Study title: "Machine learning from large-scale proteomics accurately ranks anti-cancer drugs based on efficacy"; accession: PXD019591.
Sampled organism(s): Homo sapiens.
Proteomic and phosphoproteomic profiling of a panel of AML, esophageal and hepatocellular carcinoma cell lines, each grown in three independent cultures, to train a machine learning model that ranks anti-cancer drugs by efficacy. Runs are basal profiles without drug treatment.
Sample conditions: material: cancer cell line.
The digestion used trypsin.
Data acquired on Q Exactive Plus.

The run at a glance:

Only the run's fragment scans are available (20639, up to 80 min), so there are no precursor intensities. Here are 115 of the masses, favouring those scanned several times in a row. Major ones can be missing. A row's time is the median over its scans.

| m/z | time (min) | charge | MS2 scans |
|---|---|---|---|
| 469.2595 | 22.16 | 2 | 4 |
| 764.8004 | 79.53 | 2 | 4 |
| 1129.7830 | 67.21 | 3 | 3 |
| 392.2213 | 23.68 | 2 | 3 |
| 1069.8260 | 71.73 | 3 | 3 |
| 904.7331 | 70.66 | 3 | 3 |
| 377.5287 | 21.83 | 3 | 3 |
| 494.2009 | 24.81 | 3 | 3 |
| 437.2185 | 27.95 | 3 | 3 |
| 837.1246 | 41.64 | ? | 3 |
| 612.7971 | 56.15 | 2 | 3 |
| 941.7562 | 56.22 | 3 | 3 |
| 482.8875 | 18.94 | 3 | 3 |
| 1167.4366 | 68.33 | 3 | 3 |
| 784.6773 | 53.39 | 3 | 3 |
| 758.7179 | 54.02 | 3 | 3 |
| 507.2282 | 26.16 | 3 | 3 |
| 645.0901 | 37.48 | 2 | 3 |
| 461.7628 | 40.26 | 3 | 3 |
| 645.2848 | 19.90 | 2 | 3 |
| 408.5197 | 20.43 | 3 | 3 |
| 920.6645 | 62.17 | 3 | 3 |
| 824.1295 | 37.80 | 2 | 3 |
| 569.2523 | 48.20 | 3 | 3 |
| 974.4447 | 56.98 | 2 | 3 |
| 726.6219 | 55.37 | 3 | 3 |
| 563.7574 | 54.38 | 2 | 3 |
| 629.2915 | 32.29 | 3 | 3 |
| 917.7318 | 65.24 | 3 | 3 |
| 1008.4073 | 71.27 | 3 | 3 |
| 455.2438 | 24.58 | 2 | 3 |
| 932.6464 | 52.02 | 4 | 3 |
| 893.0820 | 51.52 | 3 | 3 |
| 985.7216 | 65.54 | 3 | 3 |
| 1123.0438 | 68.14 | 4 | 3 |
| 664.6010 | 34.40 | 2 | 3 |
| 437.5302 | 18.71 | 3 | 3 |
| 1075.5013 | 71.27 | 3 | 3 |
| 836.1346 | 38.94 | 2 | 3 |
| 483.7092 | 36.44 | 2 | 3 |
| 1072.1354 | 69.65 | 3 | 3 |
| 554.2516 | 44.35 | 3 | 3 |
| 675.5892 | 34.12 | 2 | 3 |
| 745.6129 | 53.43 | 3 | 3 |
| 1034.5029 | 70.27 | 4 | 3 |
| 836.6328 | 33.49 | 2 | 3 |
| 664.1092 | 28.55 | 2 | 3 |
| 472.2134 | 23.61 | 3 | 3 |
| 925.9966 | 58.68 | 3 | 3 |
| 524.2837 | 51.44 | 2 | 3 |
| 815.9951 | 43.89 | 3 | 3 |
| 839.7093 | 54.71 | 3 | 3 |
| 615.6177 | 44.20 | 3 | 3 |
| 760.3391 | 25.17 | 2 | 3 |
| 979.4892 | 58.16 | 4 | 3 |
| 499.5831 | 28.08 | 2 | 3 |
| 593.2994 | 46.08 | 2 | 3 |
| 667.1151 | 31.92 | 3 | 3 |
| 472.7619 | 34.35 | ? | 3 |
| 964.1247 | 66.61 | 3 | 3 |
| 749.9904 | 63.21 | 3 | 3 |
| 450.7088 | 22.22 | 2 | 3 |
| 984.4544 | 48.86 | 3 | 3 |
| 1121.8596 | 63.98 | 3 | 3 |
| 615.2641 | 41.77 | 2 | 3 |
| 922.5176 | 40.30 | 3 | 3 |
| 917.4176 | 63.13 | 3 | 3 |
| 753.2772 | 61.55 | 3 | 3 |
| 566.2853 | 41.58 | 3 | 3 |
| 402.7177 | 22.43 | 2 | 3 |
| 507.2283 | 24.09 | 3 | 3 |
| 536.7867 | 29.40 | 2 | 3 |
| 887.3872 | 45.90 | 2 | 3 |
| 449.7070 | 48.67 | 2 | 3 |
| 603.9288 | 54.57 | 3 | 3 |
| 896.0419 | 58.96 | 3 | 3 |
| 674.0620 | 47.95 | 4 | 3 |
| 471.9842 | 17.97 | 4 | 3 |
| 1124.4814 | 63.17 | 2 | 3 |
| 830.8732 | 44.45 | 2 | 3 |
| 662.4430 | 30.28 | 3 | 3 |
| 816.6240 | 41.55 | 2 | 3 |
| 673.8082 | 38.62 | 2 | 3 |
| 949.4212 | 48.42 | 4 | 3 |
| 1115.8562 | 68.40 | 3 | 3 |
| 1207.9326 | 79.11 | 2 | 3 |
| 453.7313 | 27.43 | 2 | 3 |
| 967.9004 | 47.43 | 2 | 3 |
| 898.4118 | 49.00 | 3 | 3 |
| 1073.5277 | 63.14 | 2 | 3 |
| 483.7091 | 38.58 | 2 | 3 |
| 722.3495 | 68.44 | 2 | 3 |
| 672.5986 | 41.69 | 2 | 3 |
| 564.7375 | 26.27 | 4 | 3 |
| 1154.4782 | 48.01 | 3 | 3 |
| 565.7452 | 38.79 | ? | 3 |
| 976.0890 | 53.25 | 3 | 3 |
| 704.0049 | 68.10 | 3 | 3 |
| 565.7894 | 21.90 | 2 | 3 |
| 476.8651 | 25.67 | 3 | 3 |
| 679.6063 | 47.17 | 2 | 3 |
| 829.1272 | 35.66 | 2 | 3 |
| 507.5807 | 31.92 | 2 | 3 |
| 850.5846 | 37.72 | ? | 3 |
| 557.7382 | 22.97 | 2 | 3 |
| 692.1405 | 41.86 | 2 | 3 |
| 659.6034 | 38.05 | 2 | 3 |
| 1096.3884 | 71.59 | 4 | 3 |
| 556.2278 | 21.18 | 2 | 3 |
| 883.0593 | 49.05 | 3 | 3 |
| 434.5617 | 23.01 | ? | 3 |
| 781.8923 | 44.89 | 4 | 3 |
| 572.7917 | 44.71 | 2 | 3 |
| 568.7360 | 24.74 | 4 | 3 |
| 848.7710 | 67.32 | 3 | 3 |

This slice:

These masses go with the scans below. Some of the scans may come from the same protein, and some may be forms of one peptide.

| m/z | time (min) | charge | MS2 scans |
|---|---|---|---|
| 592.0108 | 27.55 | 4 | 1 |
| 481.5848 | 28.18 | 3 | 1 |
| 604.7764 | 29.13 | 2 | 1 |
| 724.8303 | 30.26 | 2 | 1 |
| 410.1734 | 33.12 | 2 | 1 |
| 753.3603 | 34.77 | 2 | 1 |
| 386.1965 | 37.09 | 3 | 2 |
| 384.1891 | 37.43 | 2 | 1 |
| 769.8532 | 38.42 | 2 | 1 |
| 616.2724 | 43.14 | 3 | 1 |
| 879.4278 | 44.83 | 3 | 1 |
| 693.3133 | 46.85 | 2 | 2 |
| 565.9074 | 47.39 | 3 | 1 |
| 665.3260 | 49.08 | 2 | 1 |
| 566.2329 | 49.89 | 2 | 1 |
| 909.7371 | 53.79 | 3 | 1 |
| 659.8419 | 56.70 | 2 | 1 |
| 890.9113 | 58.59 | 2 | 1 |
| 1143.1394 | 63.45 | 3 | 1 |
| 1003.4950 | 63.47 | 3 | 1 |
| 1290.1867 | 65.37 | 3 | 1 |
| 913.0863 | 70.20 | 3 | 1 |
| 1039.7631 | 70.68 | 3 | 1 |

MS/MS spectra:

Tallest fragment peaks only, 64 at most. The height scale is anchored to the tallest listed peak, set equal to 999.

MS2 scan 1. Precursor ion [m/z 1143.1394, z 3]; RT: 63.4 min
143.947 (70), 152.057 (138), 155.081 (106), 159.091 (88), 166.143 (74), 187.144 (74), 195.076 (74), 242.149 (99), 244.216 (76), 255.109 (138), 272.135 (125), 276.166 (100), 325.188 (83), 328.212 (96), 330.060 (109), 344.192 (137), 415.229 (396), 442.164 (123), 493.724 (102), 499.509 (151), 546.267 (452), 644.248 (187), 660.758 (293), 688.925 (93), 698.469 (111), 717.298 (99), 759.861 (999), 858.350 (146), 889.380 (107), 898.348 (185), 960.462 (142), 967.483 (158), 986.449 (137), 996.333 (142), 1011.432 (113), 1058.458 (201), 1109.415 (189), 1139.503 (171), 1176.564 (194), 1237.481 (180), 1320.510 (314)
Possible sequences: {"DRPSES(ph)DELQTIQEDSAATSESLDVMAS(ph)QK": "45%", "DRPS(ph)ESDELQTIQEDSAATSESLDVMAS(ph)QK": "40%"}
Localization is not certain.
Fragment assignments (top candidate):
143.947 70 unassigned
152.057 138 unassigned
155.081 106 unassigned
159.091 88 unassigned
166.143 74 unassigned
187.144 74 unassigned
195.076 74 unassigned
242.149 99 internal LQ
244.216 76 unassigned
255.109 138 b_2-NH3
272.135 125 b_2
276.166 100 unassigned
325.188 83 unassigned
328.212 96 unassigned
330.060 109 unassigned
344.192 137 y_3-H3PO4
415.229 396 y_4-H3PO4
442.164 123 unassigned
493.724 102 unassigned
499.509 151 unassigned
546.267 452 y_5-H3PO4
644.248 187 y_5
660.758 293 b_11-H2O²⁺
688.925 93 unassigned
698.469 111 unassigned
717.298 99 b_12-H2O²⁺
759.861 999 unassigned
858.350 146 y_7
889.380 107 unassigned
898.348 185 b_8-H3PO4
960.462 142 unassigned
967.483 158 unassigned
986.449 137 unassigned
996.333 142 b_8
1011.432 113 b_9-H3PO4
1058.458 201 y_9
1109.415 189 b_9
1139.503 171 b_10-H3PO4
1176.564 194 y_11-H3PO4
1237.481 180 b_10
1320.510 314 b_11-H2O

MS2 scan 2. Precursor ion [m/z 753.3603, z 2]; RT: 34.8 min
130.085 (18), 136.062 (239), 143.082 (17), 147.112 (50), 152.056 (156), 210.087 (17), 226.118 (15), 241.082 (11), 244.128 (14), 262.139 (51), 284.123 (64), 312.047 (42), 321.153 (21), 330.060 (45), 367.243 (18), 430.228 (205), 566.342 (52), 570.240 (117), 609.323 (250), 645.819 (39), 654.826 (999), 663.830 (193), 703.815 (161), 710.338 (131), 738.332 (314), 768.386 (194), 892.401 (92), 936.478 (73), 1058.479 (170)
Possible sequences: {"Y(ph)RGLPAPGPSPADK": "90%"}
Fragment assignments:
130.085 18 y_1-NH3
136.062 239 unassigned
143.082 17 unassigned
147.112 50 y_1
152.056 156 unassigned
210.087 17 unassigned
226.118 15 internal APG
241.082 11 unassigned
244.128 14 y_2-H2O
262.139 51 y_2
284.123 64 internal PAD
312.047 42 unassigned
321.153 21 unassigned
330.060 45 unassigned
367.243 18 unassigned
430.228 205 y_4
566.342 52 unassigned
570.240 117 b_4
609.323 250 unassigned
645.819 39 unassigned
654.826 999 unassigned
663.830 193 unassigned
703.815 161 unassigned
710.338 131 a_6
738.332 314 b_6
768.386 194 y_8
892.401 92 b_8
936.478 73 y_10
1058.479 170 b_10-H2O

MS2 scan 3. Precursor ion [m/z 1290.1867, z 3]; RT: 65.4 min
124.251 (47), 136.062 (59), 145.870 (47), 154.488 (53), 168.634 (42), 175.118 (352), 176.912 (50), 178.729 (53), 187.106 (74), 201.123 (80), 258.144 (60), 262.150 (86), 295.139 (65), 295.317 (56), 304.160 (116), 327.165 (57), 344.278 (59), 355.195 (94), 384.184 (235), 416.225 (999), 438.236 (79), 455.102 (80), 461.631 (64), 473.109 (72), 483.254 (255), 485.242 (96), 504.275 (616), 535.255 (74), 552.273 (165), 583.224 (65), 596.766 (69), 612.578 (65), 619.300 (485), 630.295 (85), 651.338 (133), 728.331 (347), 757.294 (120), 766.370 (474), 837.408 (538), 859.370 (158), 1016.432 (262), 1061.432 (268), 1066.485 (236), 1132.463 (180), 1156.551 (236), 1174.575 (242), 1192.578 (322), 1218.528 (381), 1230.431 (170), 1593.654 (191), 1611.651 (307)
Possible sequences: {"LSGEGDTDLGALSNDGSDDGPSVMDETS(ph)NDAFDSLER": "60%", "LSGEGDTDLGALSNDGSDDGPSVMDET(ph)SNDAFDSLER": "25%"}
Localization is not certain.
Fragment assignments (top candidate):
124.251 47 unassigned
136.062 59 unassigned
145.870 47 unassigned
154.488 53 unassigned
168.634 42 unassigned
175.118 352 y_1
176.912 50 unassigned
178.729 53 unassigned
187.106 74 unassigned
201.123 80 b_2
258.144 60 b_3
262.150 86 unassigned
295.139 65 unassigned
295.317 56 unassigned
304.160 116 y_2
327.165 57 unassigned
344.278 59 unassigned
355.195 94 unassigned
384.184 235 unassigned
416.225 999 unassigned
438.236 79 unassigned
455.102 80 unassigned
461.631 64 unassigned
473.109 72 unassigned
483.254 255 unassigned
485.242 96 unassigned
504.275 616 y_4
535.255 74 unassigned
552.273 165 unassigned
583.224 65 unassigned
596.766 69 unassigned
612.578 65 unassigned
619.300 485 y_5
630.295 85 unassigned
651.338 133 unassigned
728.331 347 unassigned
757.294 120 b_8-H2O
766.370 474 y_6
837.408 538 y_7
859.370 158 unassigned
1016.432 262 unassigned
1061.432 268 unassigned
1066.485 236 y_9
1132.463 180 unassigned
1156.551 236 unassigned
1174.575 242 unassigned
1192.578 322 unassigned
1218.528 381 unassigned
1230.431 170 unassigned
1593.654 191 unassigned
1611.651 307 y_14-H3PO4

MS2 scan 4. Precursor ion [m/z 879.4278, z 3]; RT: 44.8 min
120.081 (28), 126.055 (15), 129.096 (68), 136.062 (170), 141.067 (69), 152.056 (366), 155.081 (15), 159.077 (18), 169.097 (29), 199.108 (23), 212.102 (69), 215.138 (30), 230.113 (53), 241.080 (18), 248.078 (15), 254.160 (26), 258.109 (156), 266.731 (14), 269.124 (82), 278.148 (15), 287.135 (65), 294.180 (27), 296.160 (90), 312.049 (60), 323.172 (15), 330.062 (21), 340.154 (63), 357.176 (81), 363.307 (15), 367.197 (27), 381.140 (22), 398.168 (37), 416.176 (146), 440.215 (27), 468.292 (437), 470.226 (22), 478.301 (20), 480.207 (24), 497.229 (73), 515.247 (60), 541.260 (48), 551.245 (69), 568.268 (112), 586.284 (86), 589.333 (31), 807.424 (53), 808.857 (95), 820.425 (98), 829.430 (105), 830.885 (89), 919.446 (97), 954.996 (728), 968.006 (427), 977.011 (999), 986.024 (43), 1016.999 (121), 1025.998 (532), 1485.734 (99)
Possible sequences: {"GTQEVAPPTPLTPTSHTANTS(ph)PRPV": "80%"}
Fragment assignments:
120.081 28 unassigned
126.055 15 unassigned
129.096 68 unassigned
136.062 170 unassigned
141.067 69 b_2-H2O
152.056 366 unassigned
155.081 15 unassigned
159.077 18 b_2
169.097 29 internal AP
199.108 23 internal PT
212.102 69 internal TQ-H2O
215.138 30 y_2
230.113 53 internal TQ
241.080 18 unassigned
248.078 15 unassigned
254.160 26 internal PR
258.109 156 internal QE
266.731 14 unassigned
269.124 82 b_3-H2O
278.148 15 internal PPT-H2O
287.135 65 b_3
294.180 27 unassigned
296.160 90 internal PPT
312.049 60 unassigned
323.172 15 unassigned
330.062 21 unassigned
340.154 63 unassigned
357.176 81 internal QEV
363.307 15 unassigned
367.197 27 internal APPT
381.140 22 unassigned
398.168 37 b_4-H2O
416.176 146 b_4
440.215 27 unassigned
468.292 437 y_4
470.226 22 unassigned
478.301 20 unassigned
480.207 24 unassigned
497.229 73 b_5-H2O
515.247 60 b_5
541.260 48 unassigned
551.245 69 unassigned
568.268 112 b_6-H2O
586.284 86 b_6
589.333 31 unassigned
807.424 53 unassigned
808.857 95 unassigned
820.425 98 unassigned
829.430 105 y_16-H3PO4²⁺
830.885 89 unassigned
919.446 97 unassigned
954.996 728 unassigned
968.006 427 unassigned
977.011 999 y_19-H3PO4²⁺
986.024 43 unassigned
1016.999 121 y_19-H2O²⁺
1025.998 532 y_19²⁺
1485.734 99 unassigned

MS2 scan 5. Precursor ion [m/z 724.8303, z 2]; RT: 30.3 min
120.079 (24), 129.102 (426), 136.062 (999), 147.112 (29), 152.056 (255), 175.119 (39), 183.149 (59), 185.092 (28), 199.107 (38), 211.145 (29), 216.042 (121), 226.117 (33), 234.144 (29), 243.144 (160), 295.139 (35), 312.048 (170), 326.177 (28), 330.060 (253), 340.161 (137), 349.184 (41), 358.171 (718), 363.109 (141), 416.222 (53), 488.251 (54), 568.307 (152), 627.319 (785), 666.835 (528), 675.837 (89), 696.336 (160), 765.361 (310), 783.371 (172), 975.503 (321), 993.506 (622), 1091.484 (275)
Possible sequences: {"GGKDPLSS(ph)PGGPGSR": "95%"}
Fragment assignments:
120.079 24 unassigned
129.102 426 unassigned
136.062 999 unassigned
147.112 29 unassigned
152.056 255 unassigned
175.119 39 y_1
183.149 59 internal PL-CO
185.092 28 unassigned
199.107 38 unassigned
211.145 29 internal PL
216.042 121 unassigned
226.117 33 b_3-NH3
234.144 29 unassigned
243.144 160 b_3
295.139 35 unassigned
312.048 170 unassigned
326.177 28 unassigned
330.060 253 unassigned
340.161 137 b_4-H2O
349.184 41 unassigned
358.171 718 b_4
363.109 141 unassigned
416.222 53 y_4
488.251 54 unassigned
568.307 152 b_6
627.319 785 y_7
666.835 528 unassigned
675.837 89 parent-H3PO4²⁺
696.336 160 y_8-H3PO4
765.361 310 unassigned
783.371 172 y_9-H3PO4
975.503 321 unassigned
993.506 622 y_11-H3PO4
1091.484 275 y_11

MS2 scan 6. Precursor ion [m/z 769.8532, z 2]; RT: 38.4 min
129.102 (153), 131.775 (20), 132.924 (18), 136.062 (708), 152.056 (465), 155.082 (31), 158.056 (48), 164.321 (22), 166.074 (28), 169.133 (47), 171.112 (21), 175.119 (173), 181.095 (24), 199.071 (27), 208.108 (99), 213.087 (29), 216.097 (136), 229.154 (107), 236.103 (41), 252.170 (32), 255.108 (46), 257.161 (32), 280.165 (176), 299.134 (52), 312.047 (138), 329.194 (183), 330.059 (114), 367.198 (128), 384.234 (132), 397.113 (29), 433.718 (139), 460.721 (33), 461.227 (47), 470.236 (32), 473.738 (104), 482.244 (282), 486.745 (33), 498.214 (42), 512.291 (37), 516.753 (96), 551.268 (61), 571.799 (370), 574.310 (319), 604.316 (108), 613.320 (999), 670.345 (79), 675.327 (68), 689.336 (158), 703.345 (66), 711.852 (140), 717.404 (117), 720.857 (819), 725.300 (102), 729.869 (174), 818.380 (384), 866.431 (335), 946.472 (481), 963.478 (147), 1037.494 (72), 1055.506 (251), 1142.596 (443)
Possible sequences: {"TNT(ph)PVKEDWNVR": "99%"}
Fragment assignments:
129.102 153 unassigned
131.775 20 unassigned
132.924 18 unassigned
136.062 708 unassigned
152.056 465 unassigned
155.082 31 unassigned
158.056 48 unassigned
164.321 22 unassigned
166.074 28 unassigned
169.133 47 unassigned
171.112 21 unassigned
175.119 173 y_1
181.095 24 unassigned
199.071 27 b_2-NH3
208.108 99 unassigned
213.087 29 unassigned
216.097 136 b_2
229.154 107 unassigned
236.103 41 unassigned
252.170 32 unassigned
255.108 46 unassigned
257.161 32 y_2-NH3
280.165 176 unassigned
299.134 52 b_3-H3PO4
312.047 138 unassigned
329.194 183 unassigned
330.059 114 unassigned
367.198 128 unassigned
384.234 132 unassigned
397.113 29 b_3
433.718 139 unassigned
460.721 33 unassigned
461.227 47 unassigned
470.236 32 unassigned
473.738 104 y_7²⁺
482.244 282 unassigned
486.745 33 unassigned
498.214 42 unassigned
512.291 37 unassigned
516.753 96 unassigned
551.268 61 unassigned
571.799 370 y_9²⁺
574.310 319 y_4
604.316 108 unassigned
613.320 999 y_10-H3PO4²⁺
670.345 79 y_11-H3PO4²⁺
675.327 68 unassigned
689.336 158 y_5
703.345 66 unassigned
711.852 140 unassigned
717.404 117 unassigned
720.857 819 parent-H3PO4²⁺
725.300 102 unassigned
729.869 174 unassigned
818.380 384 y_6
866.431 335 unassigned
946.472 481 y_7
963.478 147 unassigned
1037.494 72 unassigned
1055.506 251 unassigned
1142.596 443 y_9

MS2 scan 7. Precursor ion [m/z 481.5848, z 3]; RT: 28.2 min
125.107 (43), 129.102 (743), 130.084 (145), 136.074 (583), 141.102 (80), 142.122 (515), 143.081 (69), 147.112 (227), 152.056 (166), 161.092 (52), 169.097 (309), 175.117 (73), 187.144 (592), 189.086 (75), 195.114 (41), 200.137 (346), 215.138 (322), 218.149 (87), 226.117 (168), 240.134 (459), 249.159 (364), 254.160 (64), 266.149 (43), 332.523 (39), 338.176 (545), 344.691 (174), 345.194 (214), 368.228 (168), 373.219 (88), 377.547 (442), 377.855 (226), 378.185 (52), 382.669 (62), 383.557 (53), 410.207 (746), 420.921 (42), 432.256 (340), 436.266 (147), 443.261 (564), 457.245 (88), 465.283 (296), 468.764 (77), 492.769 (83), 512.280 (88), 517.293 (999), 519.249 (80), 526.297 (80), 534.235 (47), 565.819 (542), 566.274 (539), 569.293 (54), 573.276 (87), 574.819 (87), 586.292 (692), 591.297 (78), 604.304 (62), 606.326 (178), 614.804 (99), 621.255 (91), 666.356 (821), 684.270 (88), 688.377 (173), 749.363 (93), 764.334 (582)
Possible sequences: {"ITPPAAKPGS(ph)PQAK": "99%"}
Fragment assignments:
125.107 43 unassigned
129.102 743 y_1-H2O
130.084 145 unassigned
136.074 583 unassigned
141.102 80 unassigned
142.122 515 unassigned
143.081 69 unassigned
147.112 227 y_1
152.056 166 unassigned
161.092 52 unassigned
169.097 309 unassigned
175.117 73 unassigned
187.144 592 a_2
189.086 75 unassigned
195.114 41 unassigned
200.137 346 y_2-H2O
215.138 322 b_2
218.149 87 y_2
226.117 168 unassigned
240.134 459 internal PAA
249.159 364 unassigned
254.160 64 unassigned
266.149 43 internal PPA
332.523 39 unassigned
338.176 545 unassigned
344.691 174 unassigned
345.194 214 unassigned
368.228 168 internal PAAK
373.219 88 unassigned
377.547 442 unassigned
377.855 226 y_11³⁺
378.185 52 unassigned
382.669 62 y_7²⁺
383.557 53 unassigned
410.207 746 y_12³⁺
420.921 42 unassigned
432.256 340 unassigned
436.266 147 unassigned
443.261 564 y_4
457.245 88 unassigned
465.283 296 internal PPAAK
468.764 77 y_10-H3PO4²⁺
492.769 83 unassigned
512.280 88 y_5-H3PO4
517.293 999 y_11-H3PO4²⁺
519.249 80 unassigned
526.297 80 unassigned
534.235 47 unassigned
565.819 542 y_12-H3PO4²⁺
566.274 539 y_11²⁺
569.293 54 unassigned
573.276 87 unassigned
574.819 87 unassigned
586.292 692 unassigned
591.297 78 unassigned
604.304 62 unassigned
606.326 178 unassigned
614.804 99 y_12²⁺
621.255 91 unassigned
666.356 821 y_7-H3PO4
684.270 88 unassigned
688.377 173 unassigned
749.363 93 unassigned
764.334 582 y_7

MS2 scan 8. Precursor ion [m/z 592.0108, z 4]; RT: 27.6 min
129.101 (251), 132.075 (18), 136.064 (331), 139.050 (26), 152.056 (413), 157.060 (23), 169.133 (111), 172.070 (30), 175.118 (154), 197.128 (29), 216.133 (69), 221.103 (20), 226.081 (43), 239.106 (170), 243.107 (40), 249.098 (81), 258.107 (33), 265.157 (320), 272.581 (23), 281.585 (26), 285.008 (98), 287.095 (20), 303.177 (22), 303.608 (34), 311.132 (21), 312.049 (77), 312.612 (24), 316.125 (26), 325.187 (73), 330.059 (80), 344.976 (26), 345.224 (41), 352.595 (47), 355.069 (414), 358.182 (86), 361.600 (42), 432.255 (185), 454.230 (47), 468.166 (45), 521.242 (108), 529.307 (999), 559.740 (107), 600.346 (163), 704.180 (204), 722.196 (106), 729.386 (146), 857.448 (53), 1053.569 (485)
Possible sequences: {"HT(ph)SC(cam)SSAGNDSKPVQEAPSVAR": "50%", "HTS(ph)C(cam)SSAGNDSKPVQEAPSVAR": "20%", "HTSC(cam)SS(ph)AGNDSKPVQEAPSVAR": "5%", "HTSC(cam)S(ph)SAGNDSKPVQEAPSVAR": "5%"}
Localization is not certain.
Fragment assignments (top candidate):
129.101 251 unassigned
132.075 18 unassigned
136.064 331 unassigned
139.050 26 unassigned
152.056 413 unassigned
157.060 23 unassigned
169.133 111 internal PV-CO
172.070 30 internal GN
175.118 154 y_1
197.128 29 internal PV
216.133 69 internal SK
221.103 20 b_2-H3PO4
226.081 43 unassigned
239.106 170 unassigned
243.107 40 internal AGN
249.098 81 unassigned
258.107 33 internal QE
265.157 320 y_5²⁺
272.581 23 unassigned
281.585 26 unassigned
285.008 98 unassigned
287.095 20 internal GND
303.177 22 unassigned
303.608 34 unassigned
311.132 21 unassigned
312.049 77 unassigned
312.612 24 unassigned
316.125 26 unassigned
325.187 73 internal PVQ
330.059 80 unassigned
344.976 26 unassigned
345.224 41 y_3
352.595 47 unassigned
355.069 414 unassigned
358.182 86 unassigned
361.600 42 b_6-H2O²⁺
432.255 185 y_4
454.230 47 internal PVQE
468.166 45 b_4-H3PO4
521.242 108 unassigned
529.307 999 y_5
559.740 107 unassigned
600.346 163 y_6
704.180 204 unassigned
722.196 106 b_6-H2O
729.386 146 y_7
857.448 53 y_8
1053.569 485 y_10

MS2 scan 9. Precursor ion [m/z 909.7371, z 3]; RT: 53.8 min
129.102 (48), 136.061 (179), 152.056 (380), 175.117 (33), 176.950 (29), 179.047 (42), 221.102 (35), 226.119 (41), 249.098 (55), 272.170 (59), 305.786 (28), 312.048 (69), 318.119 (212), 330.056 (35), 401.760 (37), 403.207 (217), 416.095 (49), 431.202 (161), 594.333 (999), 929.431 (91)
Possible sequences: {"(pyro)-QHS(ph)LPSSEHLGADGGLY(ph)QIPPQPR": "50%", "(pyro)-QHS(ph)LPSS(ph)EHLGADGGLYQIPPQPR": "20%", "(pyro)-QHS(ph)LPS(ph)SEHLGADGGLYQIPPQPR": "15%"}
Localization is not certain.
Fragment assignments (top candidate):
129.102 48 unassigned
136.061 179 unassigned
152.056 380 unassigned
175.117 33 y_1
176.950 29 unassigned
179.047 42 unassigned
221.102 35 a_2
226.119 41 internal PQ
249.098 55 b_2
272.170 59 y_2
305.786 28 unassigned
312.048 69 unassigned
318.119 212 b_3-H3PO4
330.056 35 unassigned
401.760 37 unassigned
403.207 217 unassigned
416.095 49 b_3
431.202 161 b_4-H3PO4
594.333 999 y_5
929.431 91 unassigned

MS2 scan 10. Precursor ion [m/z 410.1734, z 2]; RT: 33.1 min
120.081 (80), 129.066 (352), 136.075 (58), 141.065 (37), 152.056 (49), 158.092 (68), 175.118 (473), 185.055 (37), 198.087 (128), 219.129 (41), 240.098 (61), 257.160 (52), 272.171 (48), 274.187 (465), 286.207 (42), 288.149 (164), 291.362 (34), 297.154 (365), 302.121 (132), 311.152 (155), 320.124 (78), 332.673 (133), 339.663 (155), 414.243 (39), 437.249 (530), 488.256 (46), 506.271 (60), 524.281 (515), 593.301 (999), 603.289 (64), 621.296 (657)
Possible sequences: {"GAS(ph)SYVR": "98%"}
Fragment assignments:
120.081 80 unassigned
129.066 352 b_2
136.075 58 imm Y
141.065 37 unassigned
152.056 49 unassigned
158.092 68 y_1-NH3
175.118 473 y_1
185.055 37 unassigned
198.087 128 b_3-H3PO4
219.129 41 unassigned
240.098 61 unassigned
257.160 52 y_2-NH3
272.171 48 unassigned
274.187 465 y_2
286.207 42 unassigned
288.149 164 unassigned
291.362 34 unassigned
297.154 365 y_5-H3PO4²⁺
302.121 132 unassigned
311.152 155 unassigned
320.124 78 unassigned
332.673 133 y_6-H3PO4²⁺
339.663 155 unassigned
414.243 39 unassigned
437.249 530 y_3
488.256 46 unassigned
506.271 60 y_4-H2O
524.281 515 y_4
593.301 999 y_5-H3PO4
603.289 64 unassigned
621.296 657 unassigned

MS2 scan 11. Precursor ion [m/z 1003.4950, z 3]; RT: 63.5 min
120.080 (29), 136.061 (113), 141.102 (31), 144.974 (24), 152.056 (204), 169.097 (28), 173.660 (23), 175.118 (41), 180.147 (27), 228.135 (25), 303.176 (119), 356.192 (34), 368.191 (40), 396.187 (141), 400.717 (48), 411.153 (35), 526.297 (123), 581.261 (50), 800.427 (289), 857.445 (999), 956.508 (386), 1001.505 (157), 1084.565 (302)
Possible sequences: {"GLGGLQPAQSPPLS(ph)PEDSLGAVGPASLEQR": "60%", "GLGGLQPAQSPPLSPEDS(ph)LGAVGPASLEQR": "20%", "GLGGLQPAQS(ph)PPLSPEDSLGAVGPASLEQR": "10%"}
Localization is not certain.
Fragment assignments (top candidate):
120.080 29 unassigned
136.061 113 unassigned
141.102 31 internal PA-CO
144.974 24 unassigned
152.056 204 unassigned
169.097 28 internal PA
173.660 23 unassigned
175.118 41 y_1
180.147 27 unassigned
228.135 25 b_3
303.176 119 y_2
356.192 34 internal GGLQ
368.191 40 unassigned
396.187 141 unassigned
400.717 48 y_7²⁺
411.153 35 unassigned
526.297 123 b_6
581.261 50 unassigned
800.427 289 y_7
857.445 999 y_8
956.508 386 y_9
1001.505 157 y_20-H3PO4²⁺
1084.565 302 y_11

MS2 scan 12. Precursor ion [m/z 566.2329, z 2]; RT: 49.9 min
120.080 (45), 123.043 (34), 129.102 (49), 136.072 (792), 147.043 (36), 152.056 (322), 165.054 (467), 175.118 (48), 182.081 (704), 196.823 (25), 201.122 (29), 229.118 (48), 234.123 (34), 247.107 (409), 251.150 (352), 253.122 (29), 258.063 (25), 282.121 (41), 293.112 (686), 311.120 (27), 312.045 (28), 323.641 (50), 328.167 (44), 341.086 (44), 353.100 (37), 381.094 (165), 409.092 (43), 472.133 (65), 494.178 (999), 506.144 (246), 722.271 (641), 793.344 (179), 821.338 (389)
Possible sequences: {"LHY(ph)PMVEY": "99%"}
Fragment assignments:
120.080 45 unassigned
123.043 34 unassigned
129.102 49 unassigned
136.072 792 unassigned
147.043 36 unassigned
152.056 322 unassigned
165.054 467 unassigned
175.118 48 unassigned
182.081 704 y_1
196.823 25 unassigned
201.122 29 internal VE-CO
229.118 48 internal VE
234.123 34 unassigned
247.107 409 unassigned
251.150 352 b_2
253.122 29 unassigned
258.063 25 unassigned
282.121 41 unassigned
293.112 686 y_2-H2O
311.120 27 y_2
312.045 28 unassigned
323.641 50 unassigned
328.167 44 internal PMV
341.086 44 internal Y(ph)P
353.100 37 internal HY(ph)-CO
381.094 165 internal HY(ph)
409.092 43 unassigned
472.133 65 unassigned
494.178 999 b_3
506.144 246 unassigned
722.271 641 b_5
793.344 179 a_6
821.338 389 b_6

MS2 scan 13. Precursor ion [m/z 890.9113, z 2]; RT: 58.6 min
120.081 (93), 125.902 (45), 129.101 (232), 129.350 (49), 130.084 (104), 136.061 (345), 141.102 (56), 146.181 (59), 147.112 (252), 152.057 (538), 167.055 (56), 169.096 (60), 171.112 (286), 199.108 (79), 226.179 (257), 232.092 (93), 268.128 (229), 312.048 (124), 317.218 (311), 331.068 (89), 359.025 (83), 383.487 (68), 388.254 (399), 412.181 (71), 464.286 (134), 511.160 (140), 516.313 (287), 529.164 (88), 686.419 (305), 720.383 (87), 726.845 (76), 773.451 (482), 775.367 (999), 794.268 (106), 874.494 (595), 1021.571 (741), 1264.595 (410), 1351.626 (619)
Possible sequences: {"SGSPTSY(ph)FTSGLQAGLK": "98%"}
Fragment assignments:
120.081 93 imm F
125.902 45 unassigned
129.101 232 y_1-H2O
129.350 49 unassigned
130.084 104 y_1-NH3
136.061 345 unassigned
141.102 56 unassigned
146.181 59 unassigned
147.112 252 y_1
152.057 538 unassigned
167.055 56 unassigned
169.096 60 unassigned
171.112 286 internal GL
199.108 79 internal PT
226.179 257 unassigned
232.092 93 b_3
268.128 229 unassigned
312.048 124 unassigned
317.218 311 y_3
331.068 89 internal SY(ph)
359.025 83 unassigned
383.487 68 unassigned
388.254 399 y_4
412.181 71 b_5-H2O
464.286 134 unassigned
511.160 140 unassigned
516.313 287 y_5
529.164 88 unassigned
686.419 305 y_7
720.383 87 unassigned
726.845 76 y_13²⁺
773.451 482 y_8
775.367 999 y_14²⁺
794.268 106 unassigned
874.494 595 y_9
1021.571 741 y_10
1264.595 410 y_11
1351.626 619 y_12

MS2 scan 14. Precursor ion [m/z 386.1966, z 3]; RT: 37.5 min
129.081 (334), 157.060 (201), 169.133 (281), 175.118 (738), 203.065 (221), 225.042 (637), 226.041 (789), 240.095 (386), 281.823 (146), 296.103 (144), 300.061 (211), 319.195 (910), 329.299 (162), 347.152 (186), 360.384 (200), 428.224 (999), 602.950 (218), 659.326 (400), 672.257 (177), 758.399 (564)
Possible sequences: {"SDVPVY(ph)LKR": "99%"}
Fragment assignments:
129.081 334 unassigned
157.060 201 unassigned
169.133 281 unassigned
175.118 738 y_1
203.065 221 b_2
225.042 637 unassigned
226.041 789 unassigned
240.095 386 unassigned
281.823 146 unassigned
296.103 144 unassigned
300.061 211 unassigned
319.195 910 unassigned
329.299 162 unassigned
347.152 186 unassigned
360.384 200 unassigned
428.224 999 y_6²⁺
602.950 218 unassigned
659.326 400 y_4
672.257 177 unassigned
758.399 564 y_5

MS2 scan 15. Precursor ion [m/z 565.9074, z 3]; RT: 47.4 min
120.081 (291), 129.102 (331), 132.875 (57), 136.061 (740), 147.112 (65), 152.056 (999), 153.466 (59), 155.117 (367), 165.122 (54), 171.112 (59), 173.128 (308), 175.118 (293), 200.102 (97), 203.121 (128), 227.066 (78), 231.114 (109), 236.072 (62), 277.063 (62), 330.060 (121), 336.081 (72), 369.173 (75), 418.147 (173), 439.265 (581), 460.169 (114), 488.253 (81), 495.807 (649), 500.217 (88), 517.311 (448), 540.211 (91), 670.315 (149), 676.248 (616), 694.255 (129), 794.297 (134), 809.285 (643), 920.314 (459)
Possible sequences: {"VMEGTVAAQDEFY(ph)R": "90%"}
Fragment assignments:
120.081 291 imm F
129.102 331 unassigned
132.875 57 unassigned
136.061 740 unassigned
147.112 65 unassigned
152.056 999 unassigned
153.466 59 unassigned
155.117 367 unassigned
165.122 54 unassigned
171.112 59 unassigned
173.128 308 unassigned
175.118 293 y_1
200.102 97 unassigned
203.121 128 a_2
227.066 78 unassigned
231.114 109 b_2
236.072 62 unassigned
277.063 62 unassigned
330.060 121 unassigned
336.081 72 unassigned
369.173 75 unassigned
418.147 173 y_2
439.265 581 unassigned
460.169 114 y_6-H2O²⁺
488.253 81 unassigned
495.807 649 unassigned
500.217 88 b_5-H2O
517.311 448 unassigned
540.211 91 y_8²⁺
670.315 149 b_7-H2O
676.248 616 y_4-H2O
694.255 129 y_4
794.297 134 unassigned
809.285 643 y_5
920.314 459 y_6-NH3

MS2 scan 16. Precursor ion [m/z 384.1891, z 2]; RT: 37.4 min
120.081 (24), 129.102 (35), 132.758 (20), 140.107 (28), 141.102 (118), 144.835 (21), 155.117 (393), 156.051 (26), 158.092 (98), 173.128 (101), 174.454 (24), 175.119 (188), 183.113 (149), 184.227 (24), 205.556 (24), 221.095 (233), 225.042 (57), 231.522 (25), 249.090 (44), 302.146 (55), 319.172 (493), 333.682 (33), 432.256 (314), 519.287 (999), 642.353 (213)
Possible sequences: {"M(ox)TLSGSR": "70%", "M(ox)TSLGSR": "10%"}
Two adjacent residues could be the other way round.
Fragment assignments (top candidate):
120.081 24 unassigned
129.102 35 unassigned
132.758 20 unassigned
140.107 28 unassigned
141.102 118 unassigned
144.835 21 unassigned
155.117 393 unassigned
156.051 26 unassigned
158.092 98 y_1-NH3
173.128 101 unassigned
174.454 24 unassigned
175.119 188 y_1
183.113 149 unassigned
184.227 24 unassigned
205.556 24 unassigned
221.095 233 a_2
225.042 57 unassigned
231.522 25 unassigned
249.090 44 b_2
302.146 55 y_3-NH3
319.172 493 y_3
333.682 33 unassigned
432.256 314 unassigned
519.287 999 y_5
642.353 213 unassigned

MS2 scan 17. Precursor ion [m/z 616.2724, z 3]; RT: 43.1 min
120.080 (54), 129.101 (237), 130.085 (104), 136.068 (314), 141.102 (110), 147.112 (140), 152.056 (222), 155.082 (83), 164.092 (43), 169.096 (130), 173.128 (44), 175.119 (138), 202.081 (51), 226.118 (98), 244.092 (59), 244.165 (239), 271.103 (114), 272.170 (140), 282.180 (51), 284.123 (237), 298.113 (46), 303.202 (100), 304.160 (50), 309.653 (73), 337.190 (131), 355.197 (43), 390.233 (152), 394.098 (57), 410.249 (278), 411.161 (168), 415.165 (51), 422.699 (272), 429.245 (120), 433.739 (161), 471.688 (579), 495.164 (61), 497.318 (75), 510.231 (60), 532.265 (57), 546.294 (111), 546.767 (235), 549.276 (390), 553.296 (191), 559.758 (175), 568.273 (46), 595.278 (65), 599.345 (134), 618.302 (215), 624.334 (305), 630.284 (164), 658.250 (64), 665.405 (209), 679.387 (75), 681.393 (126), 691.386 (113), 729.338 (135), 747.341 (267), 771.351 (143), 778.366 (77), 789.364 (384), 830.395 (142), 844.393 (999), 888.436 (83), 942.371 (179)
Possible sequences: {"AGDPGEMPQS(ph)PTGLGQPK": "85%", "AGDPGEMPQSPT(ph)GLGQPK": "5%"}
Localization is not certain.
Fragment assignments (top candidate):
120.080 54 unassigned
129.101 237 y_1-H2O
130.085 104 y_1-NH3
136.068 314 unassigned
141.102 110 unassigned
147.112 140 y_1
152.056 222 unassigned
155.082 83 unassigned
164.092 43 unassigned
169.096 130 unassigned
173.128 44 unassigned
175.119 138 unassigned
202.081 51 unassigned
226.118 98 unassigned
244.092 59 b_3
244.165 239 y_2
271.103 114 unassigned
272.170 140 unassigned
282.180 51 unassigned
284.123 237 unassigned
298.113 46 unassigned
303.202 100 unassigned
304.160 50 unassigned
309.653 73 unassigned
337.190 131 unassigned
355.197 43 y_3-NH3
390.233 152 unassigned
394.098 57 unassigned
410.249 278 unassigned
411.161 168 unassigned
415.165 51 unassigned
422.699 272 unassigned
429.245 120 y_4
433.739 161 y_9-H3PO4²⁺
471.688 579 unassigned
495.164 61 unassigned
497.318 75 unassigned
510.231 60 unassigned
532.265 57 unassigned
546.294 111 y_11-H3PO4²⁺
546.767 235 unassigned
549.276 390 unassigned
553.296 191 unassigned
559.758 175 unassigned
568.273 46 unassigned
595.278 65 y_11²⁺
599.345 134 y_6
618.302 215 unassigned
624.334 305 unassigned
630.284 164 unassigned
658.250 64 b_7
665.405 209 unassigned
679.387 75 unassigned
681.393 126 unassigned
691.386 113 unassigned
729.338 135 unassigned
747.341 267 unassigned
771.351 143 unassigned
778.366 77 unassigned
789.364 384 unassigned
830.395 142 unassigned
844.393 999 unassigned
888.436 83 unassigned
942.371 179 unassigned

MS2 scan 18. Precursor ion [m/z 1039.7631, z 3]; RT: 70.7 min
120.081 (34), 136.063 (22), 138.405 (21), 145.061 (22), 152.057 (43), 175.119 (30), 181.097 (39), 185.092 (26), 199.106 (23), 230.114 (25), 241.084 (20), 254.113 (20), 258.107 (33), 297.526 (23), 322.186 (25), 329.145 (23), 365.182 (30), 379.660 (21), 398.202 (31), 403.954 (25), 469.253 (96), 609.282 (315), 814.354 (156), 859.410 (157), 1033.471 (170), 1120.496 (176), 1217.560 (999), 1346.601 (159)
Possible sequences: {"AIGSGESET(ph)PPST(ph)PTAQEPSSSGGFEFFR": "20%", "AIGS(ph)GESETPPST(ph)PTAQEPSSSGGFEFFR": "15%", "AIGSGES(ph)ETPPST(ph)PTAQEPSSSGGFEFFR": "15%", "AIGSGESET(ph)PPS(ph)TPTAQEPSSSGGFEFFR": "10%"}
Localization is not certain.
Fragment assignments (top candidate):
120.081 34 imm F
136.063 22 unassigned
138.405 21 unassigned
145.061 22 internal GS
152.057 43 unassigned
175.119 30 y_1
181.097 39 internal PT-H2O
185.092 26 internal PS
199.106 23 internal PT
230.114 25 internal QE-CO
241.084 20 unassigned
254.113 20 unassigned
258.107 33 internal QE
297.526 23 unassigned
322.186 25 y_2
329.145 23 internal AQE
365.182 30 unassigned
379.660 21 unassigned
398.202 31 internal PTAQ
403.954 25 unassigned
469.253 96 y_3
609.282 315 y_11²⁺
814.354 156 b_9-H3PO4
859.410 157 y_7
1033.471 170 y_9
1120.496 176 y_10
1217.560 999 y_11
1346.601 159 y_12

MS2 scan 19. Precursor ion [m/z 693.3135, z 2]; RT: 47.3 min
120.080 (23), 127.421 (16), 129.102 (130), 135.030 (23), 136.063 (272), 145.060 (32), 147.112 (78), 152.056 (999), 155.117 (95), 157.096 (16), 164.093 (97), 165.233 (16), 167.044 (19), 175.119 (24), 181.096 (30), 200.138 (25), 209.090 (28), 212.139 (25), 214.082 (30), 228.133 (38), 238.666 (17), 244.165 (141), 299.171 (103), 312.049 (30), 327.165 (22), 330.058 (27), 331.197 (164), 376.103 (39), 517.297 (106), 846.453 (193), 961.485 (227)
Possible sequences: {"SGS(ph)LDSELSVSPK": "90%", "S(ph)GSLDSELSVSPK": "5%"}
Localization is not certain.
Fragment assignments (top candidate):
120.080 23 unassigned
127.421 16 unassigned
129.102 130 y_1-H2O
135.030 23 unassigned
136.063 272 unassigned
145.060 32 b_2
147.112 78 y_1
152.056 999 unassigned
155.117 95 unassigned
157.096 16 unassigned
164.093 97 unassigned
165.233 16 unassigned
167.044 19 unassigned
175.119 24 unassigned
181.096 30 unassigned
200.138 25 unassigned
209.090 28 unassigned
212.139 25 unassigned
214.082 30 b_3-H3PO4
228.133 38 unassigned
238.666 17 unassigned
244.165 141 y_2
299.171 103 unassigned
312.049 30 unassigned
327.165 22 b_4-H3PO4
330.058 27 unassigned
331.197 164 y_3
376.103 39 unassigned
517.297 106 y_5
846.453 193 y_8
961.485 227 y_9

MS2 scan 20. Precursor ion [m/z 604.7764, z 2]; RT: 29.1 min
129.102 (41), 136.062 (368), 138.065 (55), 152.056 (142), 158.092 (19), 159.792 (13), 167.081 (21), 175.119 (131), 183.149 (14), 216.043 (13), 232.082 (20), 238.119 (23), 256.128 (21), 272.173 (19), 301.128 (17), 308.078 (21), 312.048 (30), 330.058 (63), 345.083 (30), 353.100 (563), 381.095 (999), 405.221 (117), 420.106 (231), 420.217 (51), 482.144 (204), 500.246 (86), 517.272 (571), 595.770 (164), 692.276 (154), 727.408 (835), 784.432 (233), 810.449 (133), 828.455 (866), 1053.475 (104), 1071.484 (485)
Possible sequences: {"HY(ph)TPLPSASR": "99%"}
Fragment assignments:
129.102 41 unassigned
136.062 368 unassigned
138.065 55 unassigned
152.056 142 unassigned
158.092 19 y_1-NH3
159.792 13 unassigned
167.081 21 unassigned
175.119 131 y_1
183.149 14 unassigned
216.043 13 imm Y(ph)
232.082 20 unassigned
238.119 23 internal PSA-H2O
256.128 21 internal PSA
272.173 19 unassigned
301.128 17 unassigned
308.078 21 unassigned
312.048 30 unassigned
330.058 63 unassigned
345.083 30 internal Y(ph)T
353.100 563 a_2
381.095 999 b_2
405.221 117 unassigned
420.106 231 unassigned
420.217 51 y_4
482.144 204 b_3
500.246 86 y_5-NH3
517.272 571 y_5
595.770 164 parent-H2O²⁺
692.276 154 b_5
727.408 835 y_7
784.432 233 unassigned
810.449 133 y_8-H2O
828.455 866 y_8
1053.475 104 y_9-H2O
1071.484 485 y_9

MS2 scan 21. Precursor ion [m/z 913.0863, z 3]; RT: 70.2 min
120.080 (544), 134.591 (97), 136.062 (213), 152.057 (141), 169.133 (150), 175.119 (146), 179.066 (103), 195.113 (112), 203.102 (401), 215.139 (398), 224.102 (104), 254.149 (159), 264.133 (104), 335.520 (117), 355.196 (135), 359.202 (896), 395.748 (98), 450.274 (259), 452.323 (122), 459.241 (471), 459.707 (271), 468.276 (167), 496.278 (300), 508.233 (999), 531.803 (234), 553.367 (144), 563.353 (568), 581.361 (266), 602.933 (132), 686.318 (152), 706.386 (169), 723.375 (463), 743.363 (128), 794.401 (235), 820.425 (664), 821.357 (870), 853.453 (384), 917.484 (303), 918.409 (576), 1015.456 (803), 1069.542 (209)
Possible sequences: {"TPGVLLPGAGGAAGFGMTS(ph)PPPPTS(ph)PSR": "45%", "TPGVLLPGAGGAAGFGMT(ph)SPPPPTS(ph)PSR": "30%", "TPGVLLPGAGGAAGFGMTS(ph)PPPPT(ph)SPSR": "5%"}
Localization is not certain.
Fragment assignments (top candidate):
120.080 544 imm F
134.591 97 unassigned
136.062 213 unassigned
152.057 141 unassigned
169.133 150 unassigned
175.119 146 y_1
179.066 103 unassigned
195.113 112 internal PP
203.102 401 unassigned
215.139 398 unassigned
224.102 104 unassigned
254.149 159 internal PGV
264.133 104 unassigned
335.520 117 unassigned
355.196 135 b_4
359.202 896 y_3
395.748 98 unassigned
450.274 259 b_5-H2O
452.323 122 unassigned
459.241 471 y_9-H3PO4²⁺
459.707 271 y_8²⁺
468.276 167 b_5
496.278 300 unassigned
508.233 999 y_9²⁺
531.803 234 unassigned
553.367 144 a_6
563.353 568 b_6-H2O
581.361 266 b_6
602.933 132 unassigned
686.318 152 unassigned
706.386 169 unassigned
723.375 463 y_7-H3PO4
743.363 128 unassigned
794.401 235 unassigned
820.425 664 y_8-H3PO4
821.357 870 y_7
853.453 384 unassigned
917.484 303 y_9-H3PO4
918.409 576 y_8
1015.456 803 y_9
1069.542 209 unassigned

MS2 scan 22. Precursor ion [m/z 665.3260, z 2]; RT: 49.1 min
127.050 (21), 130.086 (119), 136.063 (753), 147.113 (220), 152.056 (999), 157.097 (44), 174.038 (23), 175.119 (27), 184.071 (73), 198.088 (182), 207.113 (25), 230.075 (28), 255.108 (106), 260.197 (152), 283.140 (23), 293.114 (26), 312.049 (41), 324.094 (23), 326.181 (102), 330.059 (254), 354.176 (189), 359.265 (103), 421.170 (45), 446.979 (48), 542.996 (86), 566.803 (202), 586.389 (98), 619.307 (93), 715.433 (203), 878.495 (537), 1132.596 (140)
Possible sequences: {"VGS(ph)GAYEQVVIK": "99%"}
Fragment assignments:
127.050 21 unassigned
130.086 119 y_1-NH3
136.063 753 unassigned
147.113 220 y_1
152.056 999 unassigned
157.097 44 b_2
174.038 23 unassigned
175.119 27 unassigned
184.071 73 unassigned
198.088 182 unassigned
207.113 25 unassigned
230.075 28 unassigned
255.108 106 unassigned
260.197 152 y_2
283.140 23 b_4-H3PO4
293.114 26 internal YE
312.049 41 unassigned
324.094 23 b_3
326.181 102 unassigned
330.059 254 unassigned
354.176 189 b_5-H3PO4
359.265 103 y_3
421.170 45 internal YEQ
446.979 48 unassigned
542.996 86 unassigned
566.803 202 y_11-H3PO4²⁺
586.389 98 y_5
619.307 93 unassigned
715.433 203 y_6
878.495 537 y_7
1132.596 140 y_11-H3PO4

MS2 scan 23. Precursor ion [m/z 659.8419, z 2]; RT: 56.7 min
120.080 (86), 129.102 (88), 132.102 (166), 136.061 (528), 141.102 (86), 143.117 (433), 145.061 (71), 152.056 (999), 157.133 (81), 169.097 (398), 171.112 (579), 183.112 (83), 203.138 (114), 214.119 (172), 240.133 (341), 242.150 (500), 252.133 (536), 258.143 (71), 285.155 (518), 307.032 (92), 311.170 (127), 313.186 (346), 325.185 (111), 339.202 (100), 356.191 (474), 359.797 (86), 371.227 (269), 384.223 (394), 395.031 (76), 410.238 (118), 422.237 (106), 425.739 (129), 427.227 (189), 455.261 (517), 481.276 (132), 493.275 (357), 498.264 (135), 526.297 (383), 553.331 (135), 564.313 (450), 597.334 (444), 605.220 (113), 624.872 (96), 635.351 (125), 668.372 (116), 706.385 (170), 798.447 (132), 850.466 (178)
Possible sequences: {"AVAAAAAAAVT(ph)PAAI": "99%"}
Fragment assignments:
120.080 86 unassigned
129.102 88 unassigned
132.102 166 y_1
136.061 528 unassigned
141.102 86 unassigned
143.117 433 a_2
145.061 71 unassigned
152.056 999 unassigned
157.133 81 unassigned
169.097 398 unassigned
171.112 579 b_2
183.112 83 unassigned
203.138 114 y_2
214.119 172 internal AAA
240.133 341 internal PAA
242.150 500 b_3
252.133 536 unassigned
258.143 71 unassigned
285.155 518 internal AAAA
307.032 92 unassigned
311.170 127 unassigned
313.186 346 b_4
325.185 111 unassigned
339.202 100 unassigned
356.191 474 unassigned
359.797 86 unassigned
371.227 269 y_4
384.223 394 b_5
395.031 76 unassigned
410.238 118 unassigned
422.237 106 unassigned
425.739 129 unassigned
427.227 189 unassigned
455.261 517 b_6
481.276 132 unassigned
493.275 357 unassigned
498.264 135 unassigned
526.297 383 b_7
553.331 135 y_6-H3PO4
564.313 450 unassigned
597.334 444 b_8
605.220 113 unassigned
624.872 96 unassigned
635.351 125 unassigned
668.372 116 b_9
706.385 170 unassigned
798.447 132 unassigned
850.466 178 unassigned

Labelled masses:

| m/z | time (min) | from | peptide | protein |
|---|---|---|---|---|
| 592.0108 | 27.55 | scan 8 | HT(ph)SC(cam)SSAGNDSKPVQEAPSVAR (site uncertain) | STIM2 |
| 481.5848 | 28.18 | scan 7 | ITPPAAKPGS(ph)PQAK | NUP214 |
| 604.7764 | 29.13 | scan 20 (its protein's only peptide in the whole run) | HY(ph)TPLPSASR | LRMDA (rests on one peptide) |
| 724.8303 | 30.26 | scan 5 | GGKDPLSS(ph)PGGPGSR | EML3 |
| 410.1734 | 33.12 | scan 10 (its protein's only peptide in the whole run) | GAS(ph)SYVR | YOD1 (rests on one peptide) |
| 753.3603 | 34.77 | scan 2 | Y(ph)RGLPAPGPSPADK | WAS |
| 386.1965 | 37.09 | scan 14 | SDVPVY(ph)LKR | CEP170 |
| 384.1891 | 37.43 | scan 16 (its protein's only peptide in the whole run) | M(ox)TLSGSR (uncertain) | ARAP1, if the peptide is right (rests on one peptide) |
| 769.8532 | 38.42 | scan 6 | TNT(ph)PVKEDWNVR | GTF2I |
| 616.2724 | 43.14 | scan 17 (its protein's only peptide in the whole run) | AGDPGEMPQS(ph)PTGLGQPK (site uncertain) | BAZ2A (rests on one peptide) |
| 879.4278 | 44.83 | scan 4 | GTQEVAPPTPLTPTSHTANTS(ph)PRPV (uncertain) | CSNK1D, if the peptide is right |
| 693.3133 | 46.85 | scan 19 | SGS(ph)LDSELSVSPK (site uncertain) | AKAP13 |
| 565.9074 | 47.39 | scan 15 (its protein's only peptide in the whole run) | VMEGTVAAQDEFY(ph)R | CSK (rests on one peptide) |
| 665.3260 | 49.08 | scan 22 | VGS(ph)GAYEQVVIK | EEIG2 |
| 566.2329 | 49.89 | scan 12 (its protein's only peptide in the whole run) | LHY(ph)PMVEY | UTRN (rests on one peptide) |
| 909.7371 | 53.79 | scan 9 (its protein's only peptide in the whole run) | (pyro)-QHS(ph)LPSSEHLGADGGLY(ph)QIPPQPR (site uncertain) | a variant or close relative of NCKIPSD (rests on one peptide) |
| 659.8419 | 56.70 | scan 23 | AVAAAAAAAVT(ph)PAAI | SRRM1 |
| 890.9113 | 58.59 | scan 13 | SGSPTSY(ph)FTSGLQAGLK | RAVER1 (or a close relative) |
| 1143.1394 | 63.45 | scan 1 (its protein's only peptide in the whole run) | DRPSES(ph)DELQTIQEDSAATSESLDVMAS(ph)QK (site uncertain) | MBP (rests on one peptide) |
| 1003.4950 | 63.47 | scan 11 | GLGGLQPAQSPPLS(ph)PEDSLGAVGPASLEQR (site uncertain) | SLC19A1 |
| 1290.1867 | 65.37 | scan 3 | LSGEGDTDLGALSNDGSDDGPSVMDETS(ph)NDAFDSLER (site uncertain) | ZNF609 |
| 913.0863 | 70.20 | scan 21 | TPGVLLPGAGGAAGFGMTS(ph)PPPPTS(ph)PSR (site uncertain) | EP400 (or a close relative) |
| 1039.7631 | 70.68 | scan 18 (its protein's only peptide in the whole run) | AIGSGESET(ph)PPST(ph)PTAQEPSSSGGFEFFR (only a guess) | RIC1, if the peptide is right (rests on one peptide) |